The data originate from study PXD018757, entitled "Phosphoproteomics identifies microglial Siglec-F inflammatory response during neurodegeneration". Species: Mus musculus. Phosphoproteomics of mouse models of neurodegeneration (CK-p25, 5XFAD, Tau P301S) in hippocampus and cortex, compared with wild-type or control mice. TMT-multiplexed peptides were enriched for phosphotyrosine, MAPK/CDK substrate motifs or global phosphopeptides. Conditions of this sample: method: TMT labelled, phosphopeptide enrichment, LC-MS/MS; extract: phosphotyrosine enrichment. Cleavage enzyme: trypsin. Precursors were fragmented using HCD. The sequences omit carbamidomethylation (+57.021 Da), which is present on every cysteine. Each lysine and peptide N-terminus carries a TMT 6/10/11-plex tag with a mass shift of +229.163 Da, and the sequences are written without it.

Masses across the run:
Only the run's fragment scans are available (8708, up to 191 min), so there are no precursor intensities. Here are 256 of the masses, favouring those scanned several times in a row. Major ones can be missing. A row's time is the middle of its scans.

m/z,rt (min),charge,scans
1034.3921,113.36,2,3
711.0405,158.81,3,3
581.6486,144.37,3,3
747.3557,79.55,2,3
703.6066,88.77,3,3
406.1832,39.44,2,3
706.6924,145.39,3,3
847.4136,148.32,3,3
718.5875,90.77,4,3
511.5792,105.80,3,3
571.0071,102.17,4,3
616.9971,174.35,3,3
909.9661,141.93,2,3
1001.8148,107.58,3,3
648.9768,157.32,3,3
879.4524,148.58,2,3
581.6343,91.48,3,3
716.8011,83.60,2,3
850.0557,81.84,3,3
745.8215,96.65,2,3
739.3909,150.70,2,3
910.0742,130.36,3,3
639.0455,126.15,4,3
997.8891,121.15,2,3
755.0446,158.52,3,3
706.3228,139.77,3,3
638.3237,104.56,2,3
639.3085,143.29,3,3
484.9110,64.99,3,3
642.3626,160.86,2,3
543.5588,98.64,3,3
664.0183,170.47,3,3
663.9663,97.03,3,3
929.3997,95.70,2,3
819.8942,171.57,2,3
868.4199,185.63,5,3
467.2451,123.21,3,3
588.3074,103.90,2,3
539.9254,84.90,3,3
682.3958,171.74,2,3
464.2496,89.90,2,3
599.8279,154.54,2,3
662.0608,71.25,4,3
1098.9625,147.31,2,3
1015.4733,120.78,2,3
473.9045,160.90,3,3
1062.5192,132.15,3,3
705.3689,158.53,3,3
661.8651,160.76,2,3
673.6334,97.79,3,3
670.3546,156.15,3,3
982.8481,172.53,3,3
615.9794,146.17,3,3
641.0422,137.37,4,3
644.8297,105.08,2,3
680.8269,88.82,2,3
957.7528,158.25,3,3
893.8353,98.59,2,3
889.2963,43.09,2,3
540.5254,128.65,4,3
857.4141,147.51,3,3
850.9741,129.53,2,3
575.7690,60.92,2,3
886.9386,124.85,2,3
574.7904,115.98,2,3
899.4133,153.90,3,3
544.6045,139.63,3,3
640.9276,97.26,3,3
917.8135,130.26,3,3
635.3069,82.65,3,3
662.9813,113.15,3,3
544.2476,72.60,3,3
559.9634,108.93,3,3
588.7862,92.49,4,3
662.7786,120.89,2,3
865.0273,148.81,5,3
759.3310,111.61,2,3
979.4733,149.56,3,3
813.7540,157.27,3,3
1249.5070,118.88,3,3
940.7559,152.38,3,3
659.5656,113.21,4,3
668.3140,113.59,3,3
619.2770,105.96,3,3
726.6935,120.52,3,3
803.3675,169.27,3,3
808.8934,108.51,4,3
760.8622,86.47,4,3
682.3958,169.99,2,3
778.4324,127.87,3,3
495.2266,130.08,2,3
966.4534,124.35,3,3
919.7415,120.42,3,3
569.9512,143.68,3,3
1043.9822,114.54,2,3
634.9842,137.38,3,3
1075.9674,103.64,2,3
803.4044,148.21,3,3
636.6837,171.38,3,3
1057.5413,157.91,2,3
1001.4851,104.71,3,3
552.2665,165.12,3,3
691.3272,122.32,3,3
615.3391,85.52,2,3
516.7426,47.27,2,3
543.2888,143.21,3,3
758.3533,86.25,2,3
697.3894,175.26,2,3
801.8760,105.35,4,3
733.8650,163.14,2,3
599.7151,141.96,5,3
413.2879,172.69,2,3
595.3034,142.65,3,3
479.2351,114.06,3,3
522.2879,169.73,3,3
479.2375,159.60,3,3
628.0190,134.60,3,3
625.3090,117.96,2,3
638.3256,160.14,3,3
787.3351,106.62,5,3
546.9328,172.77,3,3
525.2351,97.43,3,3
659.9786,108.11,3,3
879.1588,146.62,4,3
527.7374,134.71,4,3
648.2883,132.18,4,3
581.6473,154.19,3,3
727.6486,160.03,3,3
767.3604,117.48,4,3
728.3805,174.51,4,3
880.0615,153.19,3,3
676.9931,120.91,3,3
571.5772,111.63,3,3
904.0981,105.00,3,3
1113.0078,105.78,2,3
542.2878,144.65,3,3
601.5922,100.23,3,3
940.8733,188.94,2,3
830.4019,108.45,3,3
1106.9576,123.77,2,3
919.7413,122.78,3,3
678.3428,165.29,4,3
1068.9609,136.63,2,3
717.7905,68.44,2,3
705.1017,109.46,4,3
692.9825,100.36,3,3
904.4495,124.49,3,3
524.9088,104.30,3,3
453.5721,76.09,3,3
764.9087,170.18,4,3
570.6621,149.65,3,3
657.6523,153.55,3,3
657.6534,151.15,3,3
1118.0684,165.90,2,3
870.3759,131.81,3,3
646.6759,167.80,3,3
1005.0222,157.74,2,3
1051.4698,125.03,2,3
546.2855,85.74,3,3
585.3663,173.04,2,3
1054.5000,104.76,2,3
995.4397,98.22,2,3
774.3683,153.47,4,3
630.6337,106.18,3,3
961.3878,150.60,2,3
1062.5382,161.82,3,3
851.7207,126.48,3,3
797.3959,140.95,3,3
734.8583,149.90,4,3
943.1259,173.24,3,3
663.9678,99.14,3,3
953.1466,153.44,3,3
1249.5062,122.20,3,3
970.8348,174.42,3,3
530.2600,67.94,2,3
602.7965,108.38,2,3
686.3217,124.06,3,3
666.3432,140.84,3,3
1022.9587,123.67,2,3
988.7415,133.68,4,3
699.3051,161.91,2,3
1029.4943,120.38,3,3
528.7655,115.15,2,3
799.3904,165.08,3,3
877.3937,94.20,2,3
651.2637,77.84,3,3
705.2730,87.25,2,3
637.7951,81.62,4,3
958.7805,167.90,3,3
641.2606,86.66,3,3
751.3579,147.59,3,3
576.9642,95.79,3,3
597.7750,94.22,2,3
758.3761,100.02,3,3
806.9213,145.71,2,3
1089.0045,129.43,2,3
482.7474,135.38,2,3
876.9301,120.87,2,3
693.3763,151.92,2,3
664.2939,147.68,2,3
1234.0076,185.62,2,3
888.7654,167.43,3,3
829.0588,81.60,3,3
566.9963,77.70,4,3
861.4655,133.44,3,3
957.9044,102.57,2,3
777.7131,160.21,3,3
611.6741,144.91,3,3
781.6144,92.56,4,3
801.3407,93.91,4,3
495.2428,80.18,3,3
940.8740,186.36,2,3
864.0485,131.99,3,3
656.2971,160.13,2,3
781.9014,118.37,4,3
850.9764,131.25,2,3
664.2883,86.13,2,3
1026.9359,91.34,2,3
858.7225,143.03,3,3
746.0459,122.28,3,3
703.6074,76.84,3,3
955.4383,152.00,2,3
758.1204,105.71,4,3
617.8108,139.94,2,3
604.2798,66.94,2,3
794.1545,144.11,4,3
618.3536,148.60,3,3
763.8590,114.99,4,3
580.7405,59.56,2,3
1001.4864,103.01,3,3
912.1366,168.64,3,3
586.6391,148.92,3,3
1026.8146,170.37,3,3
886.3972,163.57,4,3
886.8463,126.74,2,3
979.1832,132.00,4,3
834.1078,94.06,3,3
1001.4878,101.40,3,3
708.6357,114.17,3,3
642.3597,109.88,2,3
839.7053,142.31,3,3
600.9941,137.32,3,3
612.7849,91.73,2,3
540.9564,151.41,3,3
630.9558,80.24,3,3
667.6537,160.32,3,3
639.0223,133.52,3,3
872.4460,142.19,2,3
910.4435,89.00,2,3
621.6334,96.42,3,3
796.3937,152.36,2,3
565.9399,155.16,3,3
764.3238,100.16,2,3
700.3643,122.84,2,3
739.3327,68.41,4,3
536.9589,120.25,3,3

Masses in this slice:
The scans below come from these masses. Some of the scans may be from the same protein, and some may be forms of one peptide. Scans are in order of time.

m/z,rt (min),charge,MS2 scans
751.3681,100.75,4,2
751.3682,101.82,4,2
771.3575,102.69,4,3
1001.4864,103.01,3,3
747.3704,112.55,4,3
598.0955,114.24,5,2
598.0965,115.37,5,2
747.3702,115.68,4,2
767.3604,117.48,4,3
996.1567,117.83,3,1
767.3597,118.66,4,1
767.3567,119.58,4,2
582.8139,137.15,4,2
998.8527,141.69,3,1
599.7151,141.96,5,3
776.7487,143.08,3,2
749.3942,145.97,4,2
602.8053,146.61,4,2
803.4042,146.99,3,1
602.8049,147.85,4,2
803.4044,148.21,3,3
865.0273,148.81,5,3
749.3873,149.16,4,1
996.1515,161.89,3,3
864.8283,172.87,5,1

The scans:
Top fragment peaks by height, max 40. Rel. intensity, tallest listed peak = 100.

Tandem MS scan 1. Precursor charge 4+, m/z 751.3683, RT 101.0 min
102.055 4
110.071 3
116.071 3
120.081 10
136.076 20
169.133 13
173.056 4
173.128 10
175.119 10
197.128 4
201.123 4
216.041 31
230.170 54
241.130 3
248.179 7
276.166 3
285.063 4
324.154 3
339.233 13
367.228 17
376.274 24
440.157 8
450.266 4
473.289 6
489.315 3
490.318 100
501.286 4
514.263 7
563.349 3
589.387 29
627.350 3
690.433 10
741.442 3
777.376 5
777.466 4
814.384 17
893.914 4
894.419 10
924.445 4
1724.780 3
Call: HM[+15.9949]LGEDDYTRPPEPVY[+79.9663]STVNK
Confidence: 75%
Runners-up: HM[+15.9949]LGEDDY[+79.9663]TRPPEPVYSTVNK, probability 10%; other, probability 15%
Source protein: Disks large homolog 2 (Dlg2, Q91XM9)
Explained peaks (top candidate):
102.055 4 immonium E
110.071 3 immonium H
116.071 3 none
120.081 10 none
136.076 20 immonium Y
169.133 13 int. PV-CO
173.056 4 none
173.128 10 int. TV-CO
175.119 10 none
197.128 4 int. PV
201.123 4 int. TV
216.041 31 immonium Y(ph)
230.170 54 whole tag
241.130 3 none
248.179 7 none
276.166 3 none
285.063 4 none
324.154 3 int. PPE
339.233 13 a1+
367.228 17 b1+
376.274 24 y1+
440.157 8 int. PVY[+79.9663]
450.266 4 b2-CH4SO+
473.289 6 y2-NH3+
489.315 3 none
490.318 100 y2+
501.286 4 none
514.263 7 b2+
563.349 3 b3-CH4SO+
589.387 29 y3+
627.350 3 b3+
690.433 10 y4+
741.442 3 none
777.376 5 none
777.466 4 y5+
814.384 17 none
893.914 4 b13++
894.419 10 none
924.445 4 none
1724.780 3 none

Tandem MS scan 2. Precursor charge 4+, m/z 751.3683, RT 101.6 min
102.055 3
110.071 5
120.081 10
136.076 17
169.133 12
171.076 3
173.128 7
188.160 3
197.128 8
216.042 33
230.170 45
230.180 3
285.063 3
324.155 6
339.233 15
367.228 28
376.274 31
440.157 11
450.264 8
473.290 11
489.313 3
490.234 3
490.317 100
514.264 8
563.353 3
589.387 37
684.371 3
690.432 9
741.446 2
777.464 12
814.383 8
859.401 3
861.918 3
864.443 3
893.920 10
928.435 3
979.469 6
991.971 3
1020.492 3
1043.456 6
Call: HM[+15.9949]LGEDDYTRPPEPVY[+79.9663]STVNK
Confidence: 98%
Runners-up: none close
Source protein: Disks large homolog 2 (Dlg2, Q91XM9)
Explained peaks:
102.055 3 immonium E
110.071 5 immonium H
120.081 10 none
136.076 17 immonium Y
169.133 12 int. PV-CO
171.076 3 none
173.128 7 none
188.160 3 none
197.128 8 int. PV
216.042 33 immonium Y(ph)
230.170 45 whole tag
230.180 3 none
285.063 3 none
324.155 6 int. PPE
339.233 15 a1+
367.228 28 b1+
376.274 31 y1+
440.157 11 int. PVY[+79.9663]
450.264 8 b2-CH4SO+
473.290 11 y2-NH3+
489.313 3 none
490.234 3 none
490.317 100 y2+
514.264 8 b2+
563.353 3 b3-CH4SO+
589.387 37 y3+
684.371 3 b4+
690.432 9 y4+
741.446 2 none
777.464 12 y5+
814.383 8 none
859.401 3 none
861.918 3 none
864.443 3 b6-CH4SO+
893.920 10 b13++
928.435 3 b6+
979.469 6 b7-CH4SO+
991.971 3 b15++
1020.492 3 y6+
1043.456 6 b7+

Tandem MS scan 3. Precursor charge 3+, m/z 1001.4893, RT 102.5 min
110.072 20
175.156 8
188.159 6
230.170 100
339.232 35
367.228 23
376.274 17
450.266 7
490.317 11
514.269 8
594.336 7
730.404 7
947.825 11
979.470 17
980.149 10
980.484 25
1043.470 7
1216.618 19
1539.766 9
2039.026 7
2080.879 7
The same neutral mass as scan 2, at another charge. Recurring here: scan 2's b1+, b2+, b7+, y1+ and y2+.
Call: HM[+15.9949]LGEDDYTRPPEPVY[+79.9663]STVNK
Confidence: 85%
Runners-up: other, probability 15%
Source protein: Disks large homolog 2 (Dlg2, Q91XM9)
Explained peaks:
110.072 20 immonium H
175.156 8 none
188.159 6 none
230.170 100 whole tag
339.232 35 a1+
367.228 23 b1+
376.274 17 y1+
450.266 7 b2-CH4SO+
490.317 11 y2+
514.269 8 b2+
594.336 7 none
730.404 7 none
947.825 11 none
979.470 17 b7-CH4SO+
980.149 10 precursor-CH4SO+++
980.484 25 y14++
1043.470 7 b7+
1216.618 19 y8+
1539.766 9 y11+
2039.026 7 none
2080.879 7 none

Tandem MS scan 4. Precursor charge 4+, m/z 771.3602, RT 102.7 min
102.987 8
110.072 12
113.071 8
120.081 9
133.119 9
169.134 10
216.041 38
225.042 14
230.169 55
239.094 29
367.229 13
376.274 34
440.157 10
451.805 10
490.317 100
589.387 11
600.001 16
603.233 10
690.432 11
Call: HM[+15.9949]LGEDDY[+79.9663]TRPPEPVY[+79.9663]STVNK
Confidence: 45%
Runners-up: HM[+15.9949]LGEDDY[+79.9663]TRPPEPVYS[+79.9663]TVNK, probability 15%; HM[+15.9949]LGEDDY[+79.9663]T[+79.9663]RPPEPVYSTVNK, probability 10%; HM[+15.9949]LGEDDYTRPPEPVY[+79.9663]S[+79.9663]TVNK, probability 10%; other, probability 20%
Source protein: Disks large homolog 2 (Dlg2, Q91XM9), if the peptide is right
Explained peaks (top candidate):
102.987 8 none
110.072 12 immonium H
113.071 8 none
120.081 9 none
133.119 9 none
169.134 10 none
216.041 38 immonium Y(ph)
225.042 14 none
230.169 55 whole tag
239.094 29 none
367.229 13 b1+
376.274 34 y1+
440.157 10 int. PVY[+79.9663]
451.805 10 none
490.317 100 y2+
589.387 11 y3+
600.001 16 none
603.233 10 none
690.432 11 y4+

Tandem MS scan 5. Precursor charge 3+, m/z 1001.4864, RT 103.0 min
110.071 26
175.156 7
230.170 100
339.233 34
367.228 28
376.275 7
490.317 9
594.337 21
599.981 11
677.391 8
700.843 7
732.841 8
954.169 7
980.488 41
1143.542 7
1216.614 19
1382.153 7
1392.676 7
Same neutral mass as scan 2, at another charge. Recurring here: that scan's b1+, y1+ and y2+.
Call: HM[+15.9949]LGEDDYTRPPEPVY[+79.9663]STVNK
Confidence: 85%
Runners-up: other, probability 15%
Source protein: Disks large homolog 2 (Dlg2, Q91XM9)
Explained peaks:
110.071 26 immonium H
175.156 7 none
230.170 100 whole tag
339.233 34 a1+
367.228 28 b1+
376.275 7 y1+
490.317 9 y2+
594.337 21 none
599.981 11 none
677.391 8 none
700.843 7 none
732.841 8 none
954.169 7 none
980.488 41 y14++
1143.542 7 none
1216.614 19 y8+
1382.153 7 none
1392.676 7 none

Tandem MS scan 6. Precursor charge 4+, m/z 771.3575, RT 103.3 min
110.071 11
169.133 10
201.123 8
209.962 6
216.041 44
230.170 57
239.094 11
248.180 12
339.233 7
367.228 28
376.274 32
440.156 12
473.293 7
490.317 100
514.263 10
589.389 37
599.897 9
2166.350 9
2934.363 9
Call: HM[+15.9949]LGEDDY[+79.9663]TRPPEPVY[+79.9663]STVNK
Confidence: 45%
Runners-up: HM[+15.9949]LGEDDYT[+79.9663]RPPEPVY[+79.9663]STVNK, probability 10%; HM[+15.9949]LGEDDY[+79.9663]T[+79.9663]RPPEPVYSTVNK, probability 10%; HM[+15.9949]LGEDDY[+79.9663]TRPPEPVYS[+79.9663]TVNK, probability 10%; other, probability 25%
Source protein: Disks large homolog 2 (Dlg2, Q91XM9), if the peptide is right
Explained peaks (top candidate):
110.071 11 immonium H
169.133 10 none
201.123 8 int. TV
209.962 6 none
216.041 44 immonium Y(ph)
230.170 57 whole tag
239.094 11 none
248.180 12 none
339.233 7 a1+
367.228 28 b1+
376.274 32 y1+
440.156 12 int. PVY[+79.9663]
473.293 7 y2-NH3+
490.317 100 y2+
514.263 10 b2+
589.389 37 y3+
599.897 9 none
2166.350 9 none
2934.363 9 none

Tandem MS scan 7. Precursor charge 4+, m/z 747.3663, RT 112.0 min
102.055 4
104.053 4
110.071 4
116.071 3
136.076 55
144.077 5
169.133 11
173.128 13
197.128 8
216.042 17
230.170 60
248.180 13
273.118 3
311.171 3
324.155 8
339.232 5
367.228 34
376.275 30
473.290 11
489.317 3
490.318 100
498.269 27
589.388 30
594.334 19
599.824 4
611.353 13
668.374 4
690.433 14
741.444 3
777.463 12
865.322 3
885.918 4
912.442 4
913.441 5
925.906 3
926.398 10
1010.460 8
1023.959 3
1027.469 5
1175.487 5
Relative to scan 5, the neutral mass is about 16.00 Da lighter. Shared peaks include that scan's b1+, y1+ and y2+.
Call: HMLGEDDY[+79.9663]TRPPEPVYSTVNK
Confidence: 65%
Runners-up: HMLGEDDYT[+79.9663]RPPEPVYSTVNK, probability 20%; HMLGEDDYTRPPEPVY[+79.9663]STVNK, probability 10%
Source protein: Disks large homolog 2 (Dlg2, Q91XM9)
Explained peaks (top candidate):
102.055 4 immonium E
104.053 4 immonium M
110.071 4 immonium H
116.071 3 none
136.076 55 immonium Y
144.077 5 none
169.133 11 int. PV-CO
173.128 13 none
197.128 8 int. PV
216.042 17 immonium Y(ph)
230.170 60 whole tag
248.180 13 none
273.118 3 none
311.171 3 none
324.155 8 int. PPE
339.232 5 a1+
367.228 34 b1+
376.275 30 y1+
473.290 11 y2-NH3+
489.317 3 none
490.318 100 y2+
498.269 27 b2+
589.388 30 y3+
594.334 19 none
599.824 4 none
611.353 13 b3+
668.374 4 b4+
690.433 14 y4+
741.444 3 none
777.463 12 y5+
865.322 3 none
885.918 4 none
912.442 4 b6+
913.441 5 b6+ isotope
925.906 3 b13++
926.398 10 none
1010.460 8 none
1023.959 3 b15++
1027.469 5 b7+
1175.487 5 none

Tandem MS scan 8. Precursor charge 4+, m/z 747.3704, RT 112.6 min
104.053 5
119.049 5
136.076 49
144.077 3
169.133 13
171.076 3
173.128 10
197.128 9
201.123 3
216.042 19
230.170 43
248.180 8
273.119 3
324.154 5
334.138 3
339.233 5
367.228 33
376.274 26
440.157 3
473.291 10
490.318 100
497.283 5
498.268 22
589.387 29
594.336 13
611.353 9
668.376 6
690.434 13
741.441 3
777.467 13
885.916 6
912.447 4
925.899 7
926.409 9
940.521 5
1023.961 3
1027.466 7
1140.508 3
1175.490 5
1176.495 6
Against scan 5, the neutral mass is about 15.98 Da lighter. Recurring here: that scan's b1+, y1+ and y2+.
Call: HMLGEDDY[+79.9663]TRPPEPVYSTVNK
Confidence: 85%
Runners-up: HMLGEDDYT[+79.9663]RPPEPVYSTVNK, probability 15%
Source protein: Disks large homolog 2 (Dlg2, Q91XM9)
Explained peaks (top candidate):
104.053 5 immonium M
119.049 5 none
136.076 49 immonium Y
144.077 3 none
169.133 13 int. PV-CO
171.076 3 none
173.128 10 int. TV-CO
197.128 9 int. PV
201.123 3 int. TV
216.042 19 immonium Y(ph)
230.170 43 whole tag
248.180 8 none
273.119 3 none
324.154 5 int. PPE
334.138 3 none
339.233 5 a1+
367.228 33 b1+
376.274 26 y1+
440.157 3 none
473.291 10 y2-NH3+
490.318 100 y2+
497.283 5 none
498.268 22 b2+
589.387 29 y3+
594.336 13 none
611.353 9 b3+
668.376 6 b4+
690.434 13 y4+
741.441 3 none
777.467 13 y5+
885.916 6 none
912.447 4 b6+
925.899 7 b13++
926.409 9 b13++ isotope
940.521 5 y6+
1023.961 3 b15++
1027.466 7 b7+
1140.508 3 none
1175.490 5 none
1176.495 6 none

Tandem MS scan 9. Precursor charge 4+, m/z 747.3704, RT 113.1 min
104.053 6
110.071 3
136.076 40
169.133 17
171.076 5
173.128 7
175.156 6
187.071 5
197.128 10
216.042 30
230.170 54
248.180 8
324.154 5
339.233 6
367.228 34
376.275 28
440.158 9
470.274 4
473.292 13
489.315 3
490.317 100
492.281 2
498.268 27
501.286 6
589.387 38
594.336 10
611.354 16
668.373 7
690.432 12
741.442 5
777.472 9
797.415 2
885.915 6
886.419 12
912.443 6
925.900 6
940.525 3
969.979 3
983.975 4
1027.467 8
Same precursor as scan 8. The peaks in common include that scan's b7+, b13++, y1+, y2+, y3+, y4+, y5+ and y6+.
Call: HMLGEDDY[+79.9663]TRPPEPVYSTVNK
Confidence: 65%
Runners-up: HMLGEDDYT[+79.9663]RPPEPVYSTVNK, probability 15%; HMLGEDDYTRPPEPVY[+79.9663]STVNK, probability 15%
Source protein: Disks large homolog 2 (Dlg2, Q91XM9)
Explained peaks (top candidate):
104.053 6 immonium M
110.071 3 immonium H
136.076 40 immonium Y
169.133 17 int. PV-CO
171.076 5 none
173.128 7 none
175.156 6 none
187.071 5 int. GE
197.128 10 int. PV
216.042 30 immonium Y(ph)
230.170 54 whole tag
248.180 8 none
324.154 5 int. PPE
339.233 6 a1+
367.228 34 b1+
376.275 28 y1+
440.158 9 none
470.274 4 a2+
473.292 13 y2-NH3+
489.315 3 none
490.317 100 y2+
492.281 2 none
498.268 27 b2+
501.286 6 none
589.387 38 y3+
594.336 10 none
611.354 16 b3+
668.373 7 b4+
690.432 12 y4+
741.442 5 none
777.472 9 y5+
797.415 2 b5+
885.915 6 none
886.419 12 none
912.443 6 b6+
925.900 6 b13++
940.525 3 y6+
969.979 3 none
983.975 4 none
1027.467 8 b7+

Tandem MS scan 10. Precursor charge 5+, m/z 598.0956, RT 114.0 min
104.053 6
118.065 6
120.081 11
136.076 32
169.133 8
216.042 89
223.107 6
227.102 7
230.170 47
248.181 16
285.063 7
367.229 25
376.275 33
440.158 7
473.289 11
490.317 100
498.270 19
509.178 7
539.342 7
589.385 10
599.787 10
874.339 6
Call: HMLGEDDYTRPPEPVY[+79.9663]STVNK
Confidence: 40%
Runners-up: HMLGEDDY[+79.9663]TRPPEPVYSTVNK, probability 35%; HMLGEDDYT[+79.9663]RPPEPVYSTVNK, probability 5%; HMLGEDDYTRPPEPVYS[+79.9663]TVNK, probability 5%; other, probability 15%
Source protein: Disks large homolog 2 (Dlg2, Q91XM9)
Explained peaks (top candidate):
104.053 6 immonium M
118.065 6 none
120.081 11 none
136.076 32 immonium Y
169.133 8 none
216.042 89 immonium Y(ph)
223.107 6 none
227.102 7 int. PE
230.170 47 whole tag
248.181 16 none
285.063 7 none
367.229 25 b1+
376.275 33 y1+
440.158 7 int. PVY[+79.9663]
473.289 11 y2-NH3+
490.317 100 y2+
498.270 19 b2+
509.178 7 none
539.342 7 none
589.385 10 y3+
599.787 10 none
874.339 6 none

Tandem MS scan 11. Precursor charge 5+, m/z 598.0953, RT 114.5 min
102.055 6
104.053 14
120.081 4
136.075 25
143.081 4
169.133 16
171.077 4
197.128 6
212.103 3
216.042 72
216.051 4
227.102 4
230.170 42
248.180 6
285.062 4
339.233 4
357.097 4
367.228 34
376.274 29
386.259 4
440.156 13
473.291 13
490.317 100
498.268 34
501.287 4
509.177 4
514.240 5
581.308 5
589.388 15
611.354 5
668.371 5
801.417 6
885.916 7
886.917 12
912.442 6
The same neutral mass as scan 8, at another charge, but 2 min later. A modification may sit on another residue here, which would move the fragments between the two sites. Recurring here: scan 8's b1+, b2+, b3+, b4+, b6+, y1+, y2+ and y3+.
Call: HMLGEDDYTRPPEPVY[+79.9663]STVNK
Confidence: 65%
Runners-up: HMLGEDDYTRPPEPVYS[+79.9663]TVNK, probability 20%; HMLGEDDYTRPPEPVYST[+79.9663]VNK, probability 10%
Source protein: Disks large homolog 2 (Dlg2, Q91XM9)
Explained peaks (top candidate):
102.055 6 immonium E
104.053 14 immonium M
120.081 4 none
136.075 25 immonium Y
143.081 4 none
169.133 16 int. PV-CO
171.077 4 none
197.128 6 int. PV
212.103 3 none
216.042 72 immonium Y(ph)
216.051 4 none
227.102 4 int. PE
230.170 42 whole tag
248.180 6 none
285.062 4 none
339.233 4 a1+
357.097 4 none
367.228 34 b1+
376.274 29 y1+
386.259 4 none
440.156 13 int. PVY[+79.9663]
473.291 13 y2-NH3+
490.317 100 y2+
498.268 34 b2+
501.287 4 none
509.177 4 none
514.240 5 b7++
581.308 5 none
589.388 15 y3+
611.354 5 b3+
668.371 5 b4+
801.417 6 none
885.916 7 b13++
886.917 12 none
912.442 6 b6+

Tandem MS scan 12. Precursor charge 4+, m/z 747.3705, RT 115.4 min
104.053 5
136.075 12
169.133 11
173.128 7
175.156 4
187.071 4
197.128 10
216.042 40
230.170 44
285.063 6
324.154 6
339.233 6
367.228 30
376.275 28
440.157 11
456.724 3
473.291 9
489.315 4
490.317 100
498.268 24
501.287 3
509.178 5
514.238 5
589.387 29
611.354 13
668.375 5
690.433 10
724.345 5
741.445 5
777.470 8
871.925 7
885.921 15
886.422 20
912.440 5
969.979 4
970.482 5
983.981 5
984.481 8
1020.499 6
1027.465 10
The same precursor as scan 8, but 3 min later. A modification may sit on another residue here, which would move the fragments between the two sites. The peaks in common include scan 8's b4+, b6+, b7+, y1+, y2+, y3+, y4+ and y5+.
Call: HMLGEDDYTRPPEPVY[+79.9663]STVNK
Confidence: 95%
Runners-up: none close
Source protein: Disks large homolog 2 (Dlg2, Q91XM9)
Explained peaks:
104.053 5 immonium M
136.075 12 immonium Y
169.133 11 int. PV-CO
173.128 7 none
175.156 4 none
187.071 4 int. GE
197.128 10 int. PV
216.042 40 immonium Y(ph)
230.170 44 whole tag
285.063 6 none
324.154 6 int. PPE
339.233 6 a1+
367.228 30 b1+
376.275 28 y1+
440.157 11 int. PVY[+79.9663]
456.724 3 b6++
473.291 9 y2-NH3+
489.315 4 none
490.317 100 y2+
498.268 24 b2+
501.287 3 none
509.178 5 none
514.238 5 b7++
589.387 29 y3+
611.354 13 b3+
668.375 5 b4+
690.433 10 y4+
724.345 5 b10++
741.445 5 none
777.470 8 y5+
871.925 7 none
885.921 15 b13++
886.422 20 b13++ isotope
912.440 5 b6+
969.979 4 none
970.482 5 none
983.981 5 b15++
984.481 8 b15++ isotope
1020.499 6 y6+
1027.465 10 b7+

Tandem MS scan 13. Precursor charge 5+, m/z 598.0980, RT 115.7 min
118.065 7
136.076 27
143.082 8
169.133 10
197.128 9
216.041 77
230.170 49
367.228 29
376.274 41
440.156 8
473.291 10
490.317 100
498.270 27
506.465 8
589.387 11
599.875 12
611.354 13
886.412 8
Call: HMLGEDDYTRPPEPVY[+79.9663]STVNK
Confidence: 30%
Runners-up: HMLGEDDY[+79.9663]TRPPEPVYSTVNK, probability 25%; HMLGEDDYT[+79.9663]RPPEPVYSTVNK, probability 15%; HMLGEDDYTRPPEPVYS[+79.9663]TVNK, probability 10%; other, probability 20%
Source protein: Disks large homolog 2 (Dlg2, Q91XM9)
Explained peaks (top candidate):
118.065 7 none
136.076 27 immonium Y
143.082 8 none
169.133 10 int. PV-CO
197.128 9 int. PV
216.041 77 immonium Y(ph)
230.170 49 whole tag
367.228 29 b1+
376.274 41 y1+
440.156 8 int. PVY[+79.9663]
473.291 10 y2-NH3+
490.317 100 y2+
498.270 27 b2+
506.465 8 none
589.387 11 y3+
599.875 12 none
611.354 13 b3+
886.412 8 none

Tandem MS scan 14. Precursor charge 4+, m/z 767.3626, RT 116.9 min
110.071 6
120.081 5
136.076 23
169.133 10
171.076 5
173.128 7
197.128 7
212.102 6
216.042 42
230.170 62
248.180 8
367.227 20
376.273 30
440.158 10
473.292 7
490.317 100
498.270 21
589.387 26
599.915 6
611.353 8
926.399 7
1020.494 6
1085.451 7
Call: HMLGEDDY[+79.9663]TRPPEPVY[+79.9663]STVNK
Confidence: 50%
Runners-up: HMLGEDDYT[+79.9663]RPPEPVY[+79.9663]STVNK, probability 15%; HMLGEDDY[+79.9663]TRPPEPVYS[+79.9663]TVNK, probability 10%; HMLGEDDY[+79.9663]TRPPEPVYST[+79.9663]VNK, probability 5%; other, probability 20%
Source protein: Disks large homolog 2 (Dlg2, Q91XM9), if the peptide is right
Explained peaks (top candidate):
110.071 6 immonium H
120.081 5 none
136.076 23 immonium Y
169.133 10 int. PV-CO
171.076 5 none
173.128 7 none
197.128 7 int. PV
212.102 6 none
216.042 42 immonium Y(ph)
230.170 62 whole tag
248.180 8 none
367.227 20 b1+
376.273 30 y1+
440.158 10 int. PVY[+79.9663]
473.292 7 y2-NH3+
490.317 100 y2+
498.270 21 b2+
589.387 26 y3+
599.915 6 none
611.353 8 b3+
926.399 7 none
1020.494 6 y6+
1085.451 7 none

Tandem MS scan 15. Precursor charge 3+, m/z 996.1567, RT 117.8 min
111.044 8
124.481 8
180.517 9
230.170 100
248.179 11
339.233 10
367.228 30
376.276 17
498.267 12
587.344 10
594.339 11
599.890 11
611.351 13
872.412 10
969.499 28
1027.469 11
Call: HMLGEDDYTRPPEPVY[+79.9663]STVNK
Confidence: 35%
Runners-up: HMLGEDDY[+79.9663]TRPPEPVYSTVNK, probability 30%; HMLGEDDYTRPPEPVYS[+79.9663]TVNK, probability 10%; HMLGEDDYTRPPEPVYST[+79.9663]VNK, probability 5%; other, probability 20%
Source protein: Disks large homolog 2 (Dlg2, Q91XM9)
Explained peaks (top candidate):
111.044 8 none
124.481 8 none
180.517 9 none
230.170 100 whole tag
248.179 11 none
339.233 10 a1+
367.228 30 b1+
376.276 17 y1+
498.267 12 b2+
587.344 10 none
594.339 11 none
599.890 11 none
611.351 13 b3+
872.412 10 none
969.499 28 none
1027.469 11 b7+

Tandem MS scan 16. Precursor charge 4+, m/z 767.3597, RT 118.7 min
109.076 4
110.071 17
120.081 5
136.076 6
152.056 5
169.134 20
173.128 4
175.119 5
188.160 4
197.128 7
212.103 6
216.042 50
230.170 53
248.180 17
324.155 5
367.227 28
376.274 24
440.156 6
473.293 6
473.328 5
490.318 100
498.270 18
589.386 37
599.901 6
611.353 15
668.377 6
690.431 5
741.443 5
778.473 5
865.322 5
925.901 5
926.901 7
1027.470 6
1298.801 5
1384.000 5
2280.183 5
Against scan 12, this peptide measures about 79.96 Da heavier. The peaks in common include scan 12's b2+, b3+, b4+, b7+, y1+, y2+, y3+ and y4+. Shifted by that mass, divided by the ion's charge: scan 12's b13++ to 925.901.
Call: HMLGEDDY[+79.9663]TRPPEPVY[+79.9663]STVNK
Confidence: 55%
Runners-up: HMLGEDDY[+79.9663]TRPPEPVYS[+79.9663]TVNK, probability 20%; HMLGEDDYT[+79.9663]RPPEPVY[+79.9663]STVNK, probability 15%
Source protein: Disks large homolog 2 (Dlg2, Q91XM9)
Explained peaks (top candidate):
109.076 4 none
110.071 17 immonium H
120.081 5 none
136.076 6 immonium Y
152.056 5 none
169.134 20 int. PV-CO
173.128 4 none
175.119 5 none
188.160 4 none
197.128 7 int. PV
212.103 6 none
216.042 50 immonium Y(ph)
230.170 53 whole tag
248.180 17 none
324.155 5 int. PPE
367.227 28 b1+
376.274 24 y1+
440.156 6 int. PVY[+79.9663]
473.293 6 y2-NH3+
473.328 5 none
490.318 100 y2+
498.270 18 b2+
589.386 37 y3+
599.901 6 none
611.353 15 b3+
668.377 6 b4+
690.431 5 y4+
741.443 5 none
778.473 5 none
865.322 5 none
925.901 5 b13++
926.901 7 none
1027.470 6 b7+
1298.801 5 none
1384.000 5 none
2280.183 5 none

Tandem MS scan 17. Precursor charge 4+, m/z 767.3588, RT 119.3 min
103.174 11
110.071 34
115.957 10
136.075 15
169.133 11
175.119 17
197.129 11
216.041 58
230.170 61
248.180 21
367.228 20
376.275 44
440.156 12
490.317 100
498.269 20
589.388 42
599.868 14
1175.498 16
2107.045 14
Call: HMLGEDDY[+79.9663]TRPPEPVY[+79.9663]STVNK
Confidence: 40%
Runners-up: HMLGEDDYT[+79.9663]RPPEPVY[+79.9663]STVNK, probability 10%; HMLGEDDY[+79.9663]T[+79.9663]RPPEPVYSTVNK, probability 10%; HMLGEDDY[+79.9663]TRPPEPVYS[+79.9663]TVNK, probability 10%; other, probability 30%
Source protein: Disks large homolog 2 (Dlg2, Q91XM9), if the peptide is right
Explained peaks (top candidate):
103.174 11 none
110.071 34 immonium H
115.957 10 none
136.075 15 immonium Y
169.133 11 int. PV-CO
175.119 17 none
197.129 11 int. PV
216.041 58 immonium Y(ph)
230.170 61 whole tag
248.180 21 none
367.228 20 b1+
376.275 44 y1+
440.156 12 int. PVY[+79.9663]
490.317 100 y2+
498.269 20 b2+
589.388 42 y3+
599.868 14 none
1175.498 16 none
2107.045 14 none

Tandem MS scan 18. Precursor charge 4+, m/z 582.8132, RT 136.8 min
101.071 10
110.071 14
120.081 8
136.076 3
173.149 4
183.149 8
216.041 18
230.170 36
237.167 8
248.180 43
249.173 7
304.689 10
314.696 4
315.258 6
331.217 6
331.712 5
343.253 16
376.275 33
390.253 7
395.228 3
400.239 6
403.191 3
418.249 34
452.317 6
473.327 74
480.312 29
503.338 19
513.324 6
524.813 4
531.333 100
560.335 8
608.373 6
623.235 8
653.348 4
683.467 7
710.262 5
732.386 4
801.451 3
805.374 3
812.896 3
Call: TSLPPISPGRY[+79.9663]S[+79.9663]PIPK
Confidence: 70%
Runners-up: TSLPPIS[+79.9663]PGRYS[+79.9663]PIPK, probability 10%; TSLPPIS[+79.9663]PGRY[+79.9663]SPIPK, probability 5%
Source protein: Disks large homolog 2 (Dlg2, Q91XM9)
Explained peaks (top candidate):
101.071 10 none
110.071 14 none
120.081 8 none
136.076 3 immonium Y
173.149 4 none
183.149 8 none
216.041 18 immonium Y(ph)
230.170 36 whole tag
237.167 8 y2++
248.180 43 none
249.173 7 none
304.689 10 none
314.696 4 none
315.258 6 none
331.217 6 b1+
331.712 5 none
343.253 16 none
376.275 33 y1+
390.253 7 a2+
395.228 3 int. SLPP
400.239 6 b2-H2O+
403.191 3 none
418.249 34 b2+
452.317 6 none
473.327 74 y2+
480.312 29 none
503.338 19 a3+
513.324 6 b3-H2O+
524.813 4 none
531.333 100 b3+
560.335 8 none
608.373 6 none
623.235 8 none
653.348 4 y9-H3PO4++
683.467 7 y4+
710.262 5 none
732.386 4 none
801.451 3 none
805.374 3 none
812.896 3 none

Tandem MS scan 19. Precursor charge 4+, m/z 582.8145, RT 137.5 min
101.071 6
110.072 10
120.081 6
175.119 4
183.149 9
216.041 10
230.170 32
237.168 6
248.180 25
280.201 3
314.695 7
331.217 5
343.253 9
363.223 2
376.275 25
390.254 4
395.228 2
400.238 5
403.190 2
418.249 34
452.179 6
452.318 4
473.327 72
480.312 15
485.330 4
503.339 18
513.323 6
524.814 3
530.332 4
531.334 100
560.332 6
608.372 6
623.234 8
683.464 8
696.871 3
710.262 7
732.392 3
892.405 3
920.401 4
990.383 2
Call: TSLPPISPGRY[+79.9663]S[+79.9663]PIPK
Confidence: 30%
Runners-up: TSLPPIS[+79.9663]PGRYS[+79.9663]PIPK, probability 30%; TSLPPIS[+79.9663]PGRY[+79.9663]SPIPK, probability 25%
Source protein: Disks large homolog 2 (Dlg2, Q91XM9)
Explained peaks (top candidate):
101.071 6 none
110.072 10 none
120.081 6 none
175.119 4 none
183.149 9 none
216.041 10 immonium Y(ph)
230.170 32 whole tag
237.168 6 y2++
248.180 25 none
280.201 3 none
314.695 7 none
331.217 5 b1+
343.253 9 none
363.223 2 none
376.275 25 y1+
390.254 4 a2+
395.228 2 int. SLPP
400.238 5 b2-H2O+
403.190 2 none
418.249 34 b2+
452.179 6 none
452.318 4 none
473.327 72 y2+
480.312 15 none
485.330 4 none
503.339 18 a3+
513.323 6 b3-H2O+
524.814 3 none
530.332 4 none
531.334 100 b3+
560.332 6 none
608.372 6 none
623.234 8 none
683.464 8 y4+
696.871 3 y10-H3PO4++
710.262 7 none
732.392 3 none
892.405 3 none
920.401 4 none
990.383 2 none

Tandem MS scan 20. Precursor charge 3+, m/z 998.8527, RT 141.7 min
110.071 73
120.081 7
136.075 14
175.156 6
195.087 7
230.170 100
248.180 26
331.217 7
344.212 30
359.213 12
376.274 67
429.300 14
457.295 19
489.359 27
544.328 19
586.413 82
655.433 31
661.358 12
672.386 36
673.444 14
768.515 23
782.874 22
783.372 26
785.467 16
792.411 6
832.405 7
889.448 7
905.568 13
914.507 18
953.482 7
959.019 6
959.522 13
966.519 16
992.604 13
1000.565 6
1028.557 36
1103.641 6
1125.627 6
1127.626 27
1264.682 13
Call: NLSQIENVHGY[+79.9663]VLQSHIS[+79.9663]PLK
Confidence: 98%
Runners-up: none close
Source protein: Disks large homolog 2 (Dlg2, Q91XM9)
Explained peaks:
110.071 73 immonium H
120.081 7 none
136.075 14 immonium Y
175.156 6 none
195.087 7 int. HG
230.170 100 whole tag
248.180 26 none
331.217 7 none
344.212 30 b1+
359.213 12 none
376.274 67 y1+
429.300 14 a2+
457.295 19 b2+
489.359 27 y2+
544.328 19 b3+
586.413 82 y3+
655.433 31 y4-H3PO4+
661.358 12 b10++
672.386 36 b4+
673.444 14 none
768.515 23 y5-H3PO4+
782.874 22 b11++
783.372 26 b11++ isotope
785.467 16 b5+
792.411 6 none
832.405 7 b12++
889.448 7 none
905.568 13 y6-H3PO4+
914.507 18 b6+
953.482 7 none
959.019 6 none
959.522 13 none
966.519 16 none
992.604 13 y7-H3PO4+
1000.565 6 a7+
1028.557 36 b7+
1103.641 6 none
1125.627 6 none
1127.626 27 b8+
1264.682 13 b9+

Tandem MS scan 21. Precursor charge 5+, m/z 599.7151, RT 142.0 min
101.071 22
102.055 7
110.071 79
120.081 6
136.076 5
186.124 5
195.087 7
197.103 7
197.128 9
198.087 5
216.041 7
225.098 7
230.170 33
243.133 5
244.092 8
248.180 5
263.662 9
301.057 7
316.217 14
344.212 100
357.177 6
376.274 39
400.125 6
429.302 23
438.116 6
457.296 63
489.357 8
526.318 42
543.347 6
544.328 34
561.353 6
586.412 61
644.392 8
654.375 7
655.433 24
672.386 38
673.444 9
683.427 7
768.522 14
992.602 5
Same neutral mass as scan 20, in a different charge state and at about the same time. The peaks in common include that scan's b1+, b2+, b3+, b4+, y1+, y2+ and y3+.
Call: NLSQIENVHGY[+79.9663]VLQSHIS[+79.9663]PLK
Confidence: 95%
Runners-up: none close
Source protein: Disks large homolog 2 (Dlg2, Q91XM9)
Explained peaks:
101.071 22 immonium Q
102.055 7 immonium E
110.071 79 immonium H
120.081 6 none
136.076 5 immonium Y
186.124 5 none
195.087 7 int. HG
197.103 7 int. SH-CO
197.128 9 none
198.087 5 none
216.041 7 immonium Y(ph)
225.098 7 int. SH
230.170 33 whole tag
243.133 5 int. IE
244.092 8 int. EN
248.180 5 none
263.662 9 none
301.057 7 int. GY[+79.9663]
316.217 14 a1+
344.212 100 b1+
357.177 6 int. IEN
376.274 39 y1+
400.125 6 int. GY[+79.9663]V
429.302 23 a2+
438.116 6 int. HGY[+79.9663]
457.296 63 b2+
489.357 8 y2+
526.318 42 b3-H2O+
543.347 6 none
544.328 34 b3+
561.353 6 none
586.412 61 y3+
644.392 8 a4+
654.375 7 b4-H2O+
655.433 24 y4-H3PO4+
672.386 38 b4+
673.444 9 none
683.427 7 none
768.522 14 y5-H3PO4+
992.602 5 y7-H3PO4+

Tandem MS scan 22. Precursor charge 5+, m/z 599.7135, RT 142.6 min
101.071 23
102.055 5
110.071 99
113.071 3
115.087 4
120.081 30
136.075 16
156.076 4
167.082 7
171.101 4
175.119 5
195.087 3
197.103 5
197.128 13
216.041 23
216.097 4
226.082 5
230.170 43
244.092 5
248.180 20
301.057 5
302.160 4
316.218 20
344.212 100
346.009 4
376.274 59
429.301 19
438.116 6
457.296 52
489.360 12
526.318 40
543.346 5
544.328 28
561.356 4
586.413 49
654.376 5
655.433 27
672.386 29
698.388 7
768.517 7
The same neutral mass as scan 20, at another charge. Recurring here: scan 20's b1+, b2+, b3+, b4+, y1+, y2+ and y3+.
Call: NLSQIENVHGY[+79.9663]VLQSHIS[+79.9663]PLK
Confidence: 75%
Runners-up: NLSQIENVHGYVLQS[+79.9663]HIS[+79.9663]PLK, probability 15%
Source protein: Disks large homolog 2 (Dlg2, Q91XM9)
Explained peaks (top candidate):
101.071 23 immonium Q
102.055 5 immonium E
110.071 99 immonium H
113.071 3 none
115.087 4 none
120.081 30 none
136.075 16 immonium Y
156.076 4 none
167.082 7 none
171.101 4 none
175.119 5 none
195.087 3 int. HG
197.103 5 none
197.128 13 none
216.041 23 immonium Y(ph)
216.097 4 int. SQ
226.082 5 int. EN-H2O
230.170 43 whole tag
244.092 5 int. EN
248.180 20 none
301.057 5 int. GY[+79.9663]
302.160 4 none
316.218 20 a1+
344.212 100 b1+
346.009 4 none
376.274 59 y1+
429.301 19 a2+
438.116 6 int. HGY[+79.9663]
457.296 52 b2+
489.360 12 y2+
526.318 40 b3-H2O+
543.346 5 none
544.328 28 b3+
561.356 4 none
586.413 49 y3+
654.376 5 b4-H2O+
655.433 27 y4-H3PO4+
672.386 29 b4+
698.388 7 none
768.517 7 y5-H3PO4+

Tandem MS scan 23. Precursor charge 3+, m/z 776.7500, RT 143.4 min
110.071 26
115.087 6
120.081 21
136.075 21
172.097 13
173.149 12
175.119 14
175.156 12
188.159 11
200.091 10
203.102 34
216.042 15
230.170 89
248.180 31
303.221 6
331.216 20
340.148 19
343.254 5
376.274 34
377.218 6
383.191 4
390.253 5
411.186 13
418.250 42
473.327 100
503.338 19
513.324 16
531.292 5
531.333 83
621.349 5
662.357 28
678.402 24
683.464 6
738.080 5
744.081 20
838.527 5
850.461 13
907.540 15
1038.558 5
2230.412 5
Call: TSLPPIS[+79.9663]PGRY[+79.9663]SPIPK
Confidence: 90%
Runners-up: TSLPPIS[+79.9663]PGRYS[+79.9663]PIPK, probability 5%
Source protein: Disks large homolog 2 (Dlg2, Q91XM9)
Explained peaks (top candidate):
110.071 26 none
115.087 6 none
120.081 21 none
136.075 21 immonium Y
172.097 13 none
173.149 12 none
175.119 14 none
175.156 12 none
188.159 11 none
200.091 10 none
203.102 34 none
216.042 15 immonium Y(ph)
230.170 89 whole tag
248.180 31 none
303.221 6 a1+
331.216 20 b1+
340.148 19 none
343.254 5 none
376.274 34 y1+
377.218 6 none
383.191 4 none
390.253 5 a2+
411.186 13 none
418.250 42 b2+
473.327 100 y2+
503.338 19 a3+
513.324 16 b3-H2O+
531.292 5 none
531.333 83 b3+
621.349 5 none
662.357 28 y9++
678.402 24 none
683.464 6 y4+
738.080 5 none
744.081 20 precursor-H3PO4+++
838.527 5 b6+
850.461 13 y13-H3PO4++
907.540 15 b7-H3PO4+
1038.558 5 none
2230.412 5 none

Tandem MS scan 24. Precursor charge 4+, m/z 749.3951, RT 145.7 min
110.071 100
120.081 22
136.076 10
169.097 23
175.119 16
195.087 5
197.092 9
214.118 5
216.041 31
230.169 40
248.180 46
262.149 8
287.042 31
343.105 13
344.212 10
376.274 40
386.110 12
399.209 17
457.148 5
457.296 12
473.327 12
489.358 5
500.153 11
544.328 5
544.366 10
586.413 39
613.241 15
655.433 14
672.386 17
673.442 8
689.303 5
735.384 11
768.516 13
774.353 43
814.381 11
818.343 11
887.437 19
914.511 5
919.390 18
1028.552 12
Same neutral mass as scan 21, at another charge, but 4 min later. Recurring here: scan 21's b1+, b2+, b3+, b4+, y1+, y2+ and y3+.
Call: NLSQIENVHGY[+79.9663]VLQSHIS[+79.9663]PLK
Confidence: 85%
Runners-up: NLSQIENVHGYVLQS[+79.9663]HIS[+79.9663]PLK, probability 15%
Source protein: Disks large homolog 2 (Dlg2, Q91XM9)
Explained peaks (top candidate):
110.071 100 immonium H
120.081 22 none
136.076 10 immonium Y
169.097 23 none
175.119 16 none
195.087 5 int. HG
197.092 9 none
214.118 5 int. NV
216.041 31 immonium Y(ph)
230.169 40 whole tag
248.180 46 none
262.149 8 none
287.042 31 none
343.105 13 int. Y[+79.9663]V
344.212 10 b1+
376.274 40 y1+
386.110 12 none
399.209 17 none
457.148 5 none
457.296 12 b2+
473.327 12 none
489.358 5 y2+
500.153 11 none
544.328 5 b3+
544.366 10 none
586.413 39 y3+
613.241 15 none
655.433 14 y4-H3PO4+
672.386 17 b4+
673.442 8 none
689.303 5 none
735.384 11 none
768.516 13 y5-H3PO4+
774.353 43 b11-NH3++
814.381 11 none
818.343 11 none
887.437 19 none
914.511 5 b6+
919.390 18 none
1028.552 12 b7+

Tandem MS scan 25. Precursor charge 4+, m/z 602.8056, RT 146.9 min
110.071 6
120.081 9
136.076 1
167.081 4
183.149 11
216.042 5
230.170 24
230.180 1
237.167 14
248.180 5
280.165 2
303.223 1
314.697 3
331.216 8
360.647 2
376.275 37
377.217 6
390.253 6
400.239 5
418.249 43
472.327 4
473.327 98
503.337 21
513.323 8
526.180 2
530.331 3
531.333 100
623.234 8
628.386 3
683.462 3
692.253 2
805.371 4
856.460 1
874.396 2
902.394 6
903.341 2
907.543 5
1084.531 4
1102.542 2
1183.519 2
Against scan 23, the neutral mass is about 79.97 Da heavier. The peaks in common include scan 23's b1+, b2+, b3+, y1+, y2+ and y4+.
Call: TSLPPIS[+79.9663]PGRY[+79.9663]S[+79.9663]PIPK
Confidence: 95%
Runners-up: none close
Source protein: Disks large homolog 2 (Dlg2, Q91XM9)
Explained peaks:
110.071 6 none
120.081 9 none
136.076 1 immonium Y
167.081 4 none
183.149 11 none
216.042 5 immonium Y(ph)
230.170 24 whole tag
230.180 1 none
237.167 14 y2++
248.180 5 none
280.165 2 none
303.223 1 a1+
314.697 3 none
331.216 8 b1+
360.647 2 none
376.275 37 y1+
377.217 6 none
390.253 6 a2+
400.239 5 b2-H2O+
418.249 43 b2+
472.327 4 none
473.327 98 y2+
503.337 21 a3+
513.323 8 b3-H2O+
526.180 2 none
530.331 3 none
531.333 100 b3+
623.234 8 none
628.386 3 b4+
683.462 3 y4+
692.253 2 none
805.371 4 none
856.460 1 none
874.396 2 none
902.394 6 none
903.341 2 none
907.543 5 b7-H3PO4+
1084.531 4 none
1102.542 2 none
1183.519 2 none

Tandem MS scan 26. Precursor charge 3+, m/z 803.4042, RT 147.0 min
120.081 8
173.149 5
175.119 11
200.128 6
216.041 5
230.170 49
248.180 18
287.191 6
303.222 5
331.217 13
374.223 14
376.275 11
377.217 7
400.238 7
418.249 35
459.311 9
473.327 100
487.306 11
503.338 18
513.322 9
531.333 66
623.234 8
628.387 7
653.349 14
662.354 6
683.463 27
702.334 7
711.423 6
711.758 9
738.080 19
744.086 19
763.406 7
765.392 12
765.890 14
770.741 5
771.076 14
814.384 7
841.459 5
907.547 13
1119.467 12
Same neutral mass as scan 25, in a different charge state and at about the same time. The peaks in common include that scan's b1+, b2+, b3+, b4+, y1+, y2+ and y4+.
Call: TSLPPIS[+79.9663]PGRY[+79.9663]S[+79.9663]PIPK
Confidence: 98%
Runners-up: none close
Source protein: Disks large homolog 2 (Dlg2, Q91XM9)
Explained peaks:
120.081 8 none
173.149 5 none
175.119 11 none
200.128 6 none
216.041 5 immonium Y(ph)
230.170 49 whole tag
248.180 18 none
287.191 6 none
303.222 5 a1+
331.217 13 b1+
374.223 14 none
376.275 11 y1+
377.217 7 none
400.238 7 b2-H2O+
418.249 35 b2+
459.311 9 none
473.327 100 y2+
487.306 11 none
503.338 18 a3+
513.322 9 b3-H2O+
531.333 66 b3+
623.234 8 none
628.387 7 b4+
653.349 14 y9-H3PO4++
662.354 6 none
683.463 27 y4+
702.334 7 y9++
711.423 6 none
711.758 9 none
738.080 19 none
744.086 19 none
763.406 7 none
765.392 12 none
765.890 14 none
770.741 5 precursor-H3PO4+++
771.076 14 none
814.384 7 none
841.459 5 none
907.547 13 b7-H3PO4+
1119.467 12 none

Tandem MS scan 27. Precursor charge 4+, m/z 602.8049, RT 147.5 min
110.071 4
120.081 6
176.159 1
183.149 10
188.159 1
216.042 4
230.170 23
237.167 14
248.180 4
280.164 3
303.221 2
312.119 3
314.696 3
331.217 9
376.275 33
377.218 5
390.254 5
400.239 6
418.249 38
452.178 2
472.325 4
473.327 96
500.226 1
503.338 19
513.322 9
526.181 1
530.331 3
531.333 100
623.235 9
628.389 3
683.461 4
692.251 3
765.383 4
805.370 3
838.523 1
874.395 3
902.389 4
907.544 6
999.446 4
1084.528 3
Same neutral mass as scan 26, in a different charge state. The peaks in common include scan 26's b1+, b2+, b3+, b4+, y1+, y2+ and y4+.
Call: TSLPPIS[+79.9663]PGRY[+79.9663]S[+79.9663]PIPK
Confidence: 95%
Runners-up: none close
Source protein: Disks large homolog 2 (Dlg2, Q91XM9)
Explained peaks:
110.071 4 none
120.081 6 none
176.159 1 none
183.149 10 none
188.159 1 none
216.042 4 immonium Y(ph)
230.170 23 whole tag
237.167 14 y2++
248.180 4 none
280.164 3 none
303.221 2 a1+
312.119 3 none
314.696 3 none
331.217 9 b1+
376.275 33 y1+
377.218 5 none
390.254 5 a2+
400.239 6 b2-H2O+
418.249 38 b2+
452.178 2 none
472.325 4 none
473.327 96 y2+
500.226 1 none
503.338 19 a3+
513.322 9 b3-H2O+
526.181 1 none
530.331 3 none
531.333 100 b3+
623.235 9 none
628.389 3 b4+
683.461 4 y4+
692.251 3 none
765.383 4 none
805.370 3 none
838.523 1 b6+
874.395 3 none
902.389 4 none
907.544 6 b7-H3PO4+
999.446 4 none
1084.528 3 none

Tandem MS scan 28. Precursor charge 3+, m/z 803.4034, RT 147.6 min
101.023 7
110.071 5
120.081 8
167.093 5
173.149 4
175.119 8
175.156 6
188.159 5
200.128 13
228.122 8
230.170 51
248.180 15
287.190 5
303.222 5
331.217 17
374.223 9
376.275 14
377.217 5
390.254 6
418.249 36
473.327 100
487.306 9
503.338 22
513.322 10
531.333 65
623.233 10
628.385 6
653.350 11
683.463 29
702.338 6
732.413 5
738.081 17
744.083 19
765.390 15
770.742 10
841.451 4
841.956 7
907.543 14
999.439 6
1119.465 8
The same neutral mass as scan 27, in a different charge state and at about the same time. The peaks in common include that scan's b1+, b2+, b3+, b4+, y1+, y2+ and y4+.
Call: TSLPPIS[+79.9663]PGRY[+79.9663]S[+79.9663]PIPK
Confidence: 98%
Runners-up: none close
Source protein: Disks large homolog 2 (Dlg2, Q91XM9)
Explained peaks:
101.023 7 none
110.071 5 none
120.081 8 none
167.093 5 none
173.149 4 none
175.119 8 none
175.156 6 none
188.159 5 none
200.128 13 none
228.122 8 none
230.170 51 whole tag
248.180 15 none
287.190 5 none
303.222 5 a1+
331.217 17 b1+
374.223 9 none
376.275 14 y1+
377.217 5 none
390.254 6 a2+
418.249 36 b2+
473.327 100 y2+
487.306 9 none
503.338 22 a3+
513.322 10 b3-H2O+
531.333 65 b3+
623.233 10 none
628.385 6 b4+
653.350 11 y9-H3PO4++
683.463 29 y4+
702.338 6 y9++
732.413 5 none
738.081 17 none
744.083 19 none
765.390 15 none
770.742 10 precursor-H3PO4+++
841.451 4 none
841.956 7 none
907.543 14 b7-H3PO4+
999.439 6 none
1119.465 8 none

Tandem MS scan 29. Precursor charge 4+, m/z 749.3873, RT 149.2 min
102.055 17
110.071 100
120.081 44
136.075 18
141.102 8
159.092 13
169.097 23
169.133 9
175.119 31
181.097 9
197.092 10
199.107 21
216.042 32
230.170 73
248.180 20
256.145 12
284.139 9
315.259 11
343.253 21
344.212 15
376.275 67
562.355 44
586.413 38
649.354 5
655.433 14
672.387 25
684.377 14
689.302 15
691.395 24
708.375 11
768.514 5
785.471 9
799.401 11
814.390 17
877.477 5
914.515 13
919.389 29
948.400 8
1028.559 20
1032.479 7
The same neutral mass as scan 20, at another charge, but 7 min later. Shared peaks include scan 20's b1+, b4+, b5+, b6+, b7+, y1+ and y3+.
Call: NLSQIENVHGY[+79.9663]VLQSHIS[+79.9663]PLK
Confidence: 75%
Runners-up: NLSQIENVHGYVLQS[+79.9663]HIS[+79.9663]PLK, probability 10%
Source protein: Disks large homolog 2 (Dlg2, Q91XM9)
Explained peaks (top candidate):
102.055 17 immonium E
110.071 100 immonium H
120.081 44 none
136.075 18 immonium Y
141.102 8 none
159.092 13 none
169.097 23 none
169.133 9 none
175.119 31 none
181.097 9 none
197.092 10 none
199.107 21 none
216.042 32 immonium Y(ph)
230.170 73 whole tag
248.180 20 none
256.145 12 none
284.139 9 none
315.259 11 none
343.253 21 none
344.212 15 b1+
376.275 67 y1+
562.355 44 none
586.413 38 y3+
649.354 5 none
655.433 14 y4-H3PO4+
672.387 25 b4+
684.377 14 none
689.302 15 none
691.395 24 none
708.375 11 none
768.514 5 y5-H3PO4+
785.471 9 b5+
799.401 11 none
814.390 17 none
877.477 5 none
914.515 13 b6+
919.389 29 none
948.400 8 none
1028.559 20 b7+
1032.479 7 none

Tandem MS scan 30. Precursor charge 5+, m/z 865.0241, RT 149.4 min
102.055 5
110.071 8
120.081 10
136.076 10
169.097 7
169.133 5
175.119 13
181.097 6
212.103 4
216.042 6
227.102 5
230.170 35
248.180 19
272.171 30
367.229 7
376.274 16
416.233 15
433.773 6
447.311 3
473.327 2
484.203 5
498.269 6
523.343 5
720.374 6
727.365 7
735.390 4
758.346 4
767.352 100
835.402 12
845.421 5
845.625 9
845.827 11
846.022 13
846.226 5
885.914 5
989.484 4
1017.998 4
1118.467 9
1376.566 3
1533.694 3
Call: HMLGEDDYTRPPEPVY[+79.9663]STVNKLCDKPAS[+79.9663]PR with an M+1 precursor
Confidence: 30%
Runners-up: HMLGEDDYTRPPEPVYS[+79.9663]TVNKLCDKPAS[+79.9663]PR with an M+1 precursor, probability 10%; HMLGEDDYTRPPEPVYST[+79.9663]VNKLCDKPAS[+79.9663]PR with an M+1 precursor, probability 10%; HMLGEDDY[+79.9663]TRPPEPVYSTVNKLCDKPAS[+79.9663]PR with an M+1 precursor, probability 5%; other, probability 45%
Source protein: Disks large homolog 2 (Dlg2, Q91XM9), if the peptide is right
Explained peaks (top candidate):
102.055 5 immonium E
110.071 8 immonium H
120.081 10 none
136.076 10 immonium Y
169.097 7 none
169.133 5 none
175.119 13 y1+
181.097 6 none
212.103 4 none
216.042 6 immonium Y(ph)
227.102 5 none
230.170 35 whole tag
248.180 19 none
272.171 30 y2+
367.229 7 b1+
376.274 16 none
416.233 15 none
433.773 6 y6-H3PO4++
447.311 3 none
473.327 2 none
484.203 5 none
498.269 6 b2+
523.343 5 none
720.374 6 none
727.365 7 none
735.390 4 none
758.346 4 none
767.352 100 none
835.402 12 none
845.421 5 none
845.625 9 none
845.827 11 none
846.022 13 none
846.226 5 none
885.914 5 b13++
989.484 4 none
1017.998 4 none
1118.467 9 none
1376.566 3 none
1533.694 3 none

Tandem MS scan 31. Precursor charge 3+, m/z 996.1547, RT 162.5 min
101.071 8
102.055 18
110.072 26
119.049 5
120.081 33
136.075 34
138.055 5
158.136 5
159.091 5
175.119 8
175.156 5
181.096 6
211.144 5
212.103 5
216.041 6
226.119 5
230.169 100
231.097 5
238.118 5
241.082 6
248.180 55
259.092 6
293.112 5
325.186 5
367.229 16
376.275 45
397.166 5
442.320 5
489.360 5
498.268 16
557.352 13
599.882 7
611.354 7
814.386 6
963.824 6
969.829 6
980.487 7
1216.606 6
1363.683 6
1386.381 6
The same neutral mass as scan 8, at another charge, but 50 min later. A modification may sit on another residue here, which would move the fragments between the two sites. The peaks in common include scan 8's b1+, b2+, b3+ and y1+.
Call: HMLGEDDYTRPPEPVY[+79.9663]STVNK
Confidence: 85%
Runners-up: other, probability 15%
Source protein: Disks large homolog 2 (Dlg2, Q91XM9)
Explained peaks:
101.071 8 none
102.055 18 immonium E
110.072 26 immonium H
119.049 5 none
120.081 33 none
136.075 34 immonium Y
138.055 5 none
158.136 5 none
159.091 5 none
175.119 8 none
175.156 5 none
181.096 6 none
211.144 5 none
212.103 5 none
216.041 6 immonium Y(ph)
226.119 5 none
230.169 100 whole tag
231.097 5 none
238.118 5 none
241.082 6 none
248.180 55 none
259.092 6 none
293.112 5 none
325.186 5 none
367.229 16 b1+
376.275 45 y1+
397.166 5 none
442.320 5 none
489.360 5 none
498.268 16 b2+
557.352 13 none
599.882 7 none
611.354 7 b3+
814.386 6 none
963.824 6 none
969.829 6 none
980.487 7 y14++
1216.606 6 y8+
1363.683 6 none
1386.381 6 none

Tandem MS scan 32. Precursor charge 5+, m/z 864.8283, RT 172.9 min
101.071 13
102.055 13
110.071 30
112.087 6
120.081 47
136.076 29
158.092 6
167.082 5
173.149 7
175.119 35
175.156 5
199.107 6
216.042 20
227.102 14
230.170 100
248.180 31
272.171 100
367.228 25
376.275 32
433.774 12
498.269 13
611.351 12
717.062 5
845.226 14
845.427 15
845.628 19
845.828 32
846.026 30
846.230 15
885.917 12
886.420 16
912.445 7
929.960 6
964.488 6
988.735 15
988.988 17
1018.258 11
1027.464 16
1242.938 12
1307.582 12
Compared with scan 12, the neutral mass is about 1333.65 Da heavier. Shared peaks include that scan's b1+, b2+, b3+, b6+, b7+ and b13++.
Call: HMLGEDDYTRPPEPVY[+79.9663]STVNKLCDKPAS[+79.9663]PR
Confidence: 55%
Runners-up: HMLGEDDYTRPPEPVYS[+79.9663]TVNKLCDKPAS[+79.9663]PR, probability 15%; HMLGEDDYTRPPEPVYST[+79.9663]VNKLCDKPAS[+79.9663]PR, probability 10%; other, probability 20%
Source protein: Disks large homolog 2 (Dlg2, Q91XM9)
Explained peaks (top candidate):
101.071 13 none
102.055 13 immonium E
110.071 30 immonium H
112.087 6 immonium R-NH3
120.081 47 none
136.076 29 immonium Y
158.092 6 y1-NH3+
167.082 5 none
173.149 7 none
175.119 35 y1+
175.156 5 none
199.107 6 none
216.042 20 immonium Y(ph)
227.102 14 none
230.170 100 whole tag
248.180 31 none
272.171 100 y2+
367.228 25 b1+
376.275 32 none
433.774 12 y6-H3PO4++
498.269 13 b2+
611.351 12 b3+
717.062 5 none
845.226 14 precursor-H3PO4^5
845.427 15 precursor-H3PO4^5 isotope
845.628 19 precursor-H3PO4^5 2nd isotope
845.828 32 precursor-H3PO4^5 3rd isotope
846.026 30 none
846.230 15 none
885.917 12 b13++
886.420 16 b13++ isotope
912.445 7 b6+
929.960 6 none
964.488 6 none
988.735 15 none
988.988 17 none
1018.258 11 none
1027.464 16 b7+
1242.938 12 none
1307.582 12 none

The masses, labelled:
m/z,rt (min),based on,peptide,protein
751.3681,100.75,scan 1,HM[+15.9949]LGEDDYTRPPEPVY[+79.9663]STVNK (site uncertain),Dlg2
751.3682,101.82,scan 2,HM[+15.9949]LGEDDYTRPPEPVY[+79.9663]STVNK,Dlg2
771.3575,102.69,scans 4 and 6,HM[+15.9949]LGEDDY[+79.9663]TRPPEPVY[+79.9663]STVNK (only a guess),"Dlg2, if the peptide is right"
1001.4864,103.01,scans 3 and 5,HM[+15.9949]LGEDDYTRPPEPVY[+79.9663]STVNK,Dlg2
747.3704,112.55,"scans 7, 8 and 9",HMLGEDDY[+79.9663]TRPPEPVYSTVNK (site uncertain),Dlg2
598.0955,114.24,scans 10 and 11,HMLGEDDYTRPPEPVY[+79.9663]STVNK (site uncertain),Dlg2
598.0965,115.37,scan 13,HMLGEDDYTRPPEPVY[+79.9663]STVNK (site uncertain),Dlg2
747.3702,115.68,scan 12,HMLGEDDYTRPPEPVY[+79.9663]STVNK,Dlg2
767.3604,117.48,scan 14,HMLGEDDY[+79.9663]TRPPEPVY[+79.9663]STVNK (only a guess),"Dlg2, if the peptide is right"
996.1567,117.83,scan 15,HMLGEDDYTRPPEPVY[+79.9663]STVNK (site uncertain),Dlg2
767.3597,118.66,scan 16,HMLGEDDY[+79.9663]TRPPEPVY[+79.9663]STVNK (site uncertain),Dlg2
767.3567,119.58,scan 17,HMLGEDDY[+79.9663]TRPPEPVY[+79.9663]STVNK (only a guess),"Dlg2, if the peptide is right"
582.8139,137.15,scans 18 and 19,TSLPPISPGRY[+79.9663]S[+79.9663]PIPK (site uncertain),Dlg2
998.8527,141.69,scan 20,NLSQIENVHGY[+79.9663]VLQSHIS[+79.9663]PLK,Dlg2
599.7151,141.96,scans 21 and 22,NLSQIENVHGY[+79.9663]VLQSHIS[+79.9663]PLK,Dlg2
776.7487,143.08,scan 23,TSLPPIS[+79.9663]PGRY[+79.9663]SPIPK (site uncertain),Dlg2
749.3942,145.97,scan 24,NLSQIENVHGY[+79.9663]VLQSHIS[+79.9663]PLK (site uncertain),Dlg2
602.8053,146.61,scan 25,TSLPPIS[+79.9663]PGRY[+79.9663]S[+79.9663]PIPK,Dlg2
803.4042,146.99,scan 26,TSLPPIS[+79.9663]PGRY[+79.9663]S[+79.9663]PIPK,Dlg2
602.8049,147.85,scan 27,TSLPPIS[+79.9663]PGRY[+79.9663]S[+79.9663]PIPK,Dlg2
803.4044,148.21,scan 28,TSLPPIS[+79.9663]PGRY[+79.9663]S[+79.9663]PIPK,Dlg2
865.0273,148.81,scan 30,HMLGEDDYTRPPEPVY[+79.9663]STVNKLCDKPAS[+79.9663]PR with an M+1 precursor (only a guess),"Dlg2, if the peptide is right"
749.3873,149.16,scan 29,NLSQIENVHGY[+79.9663]VLQSHIS[+79.9663]PLK (site uncertain),Dlg2
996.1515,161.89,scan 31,HMLGEDDYTRPPEPVY[+79.9663]STVNK,Dlg2
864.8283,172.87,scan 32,HMLGEDDYTRPPEPVY[+79.9663]STVNKLCDKPAS[+79.9663]PR (site uncertain),Dlg2

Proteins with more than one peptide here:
- Scans 1, 2, 3, 5, 7, 8, 9, 10, 11, 12, 13, 15, 16, 18, 19, 20, 21, 22, 23, 24, 25, 26, 27, 28, 29, 31 and 32: 4 peptides of Disks large homolog 2 (Dlg2, Q91XM9). These scans cover residues 48-68 and 317-362 of its 852 residues. Scans 4, 6, 14, 17 and 30 may belong here too.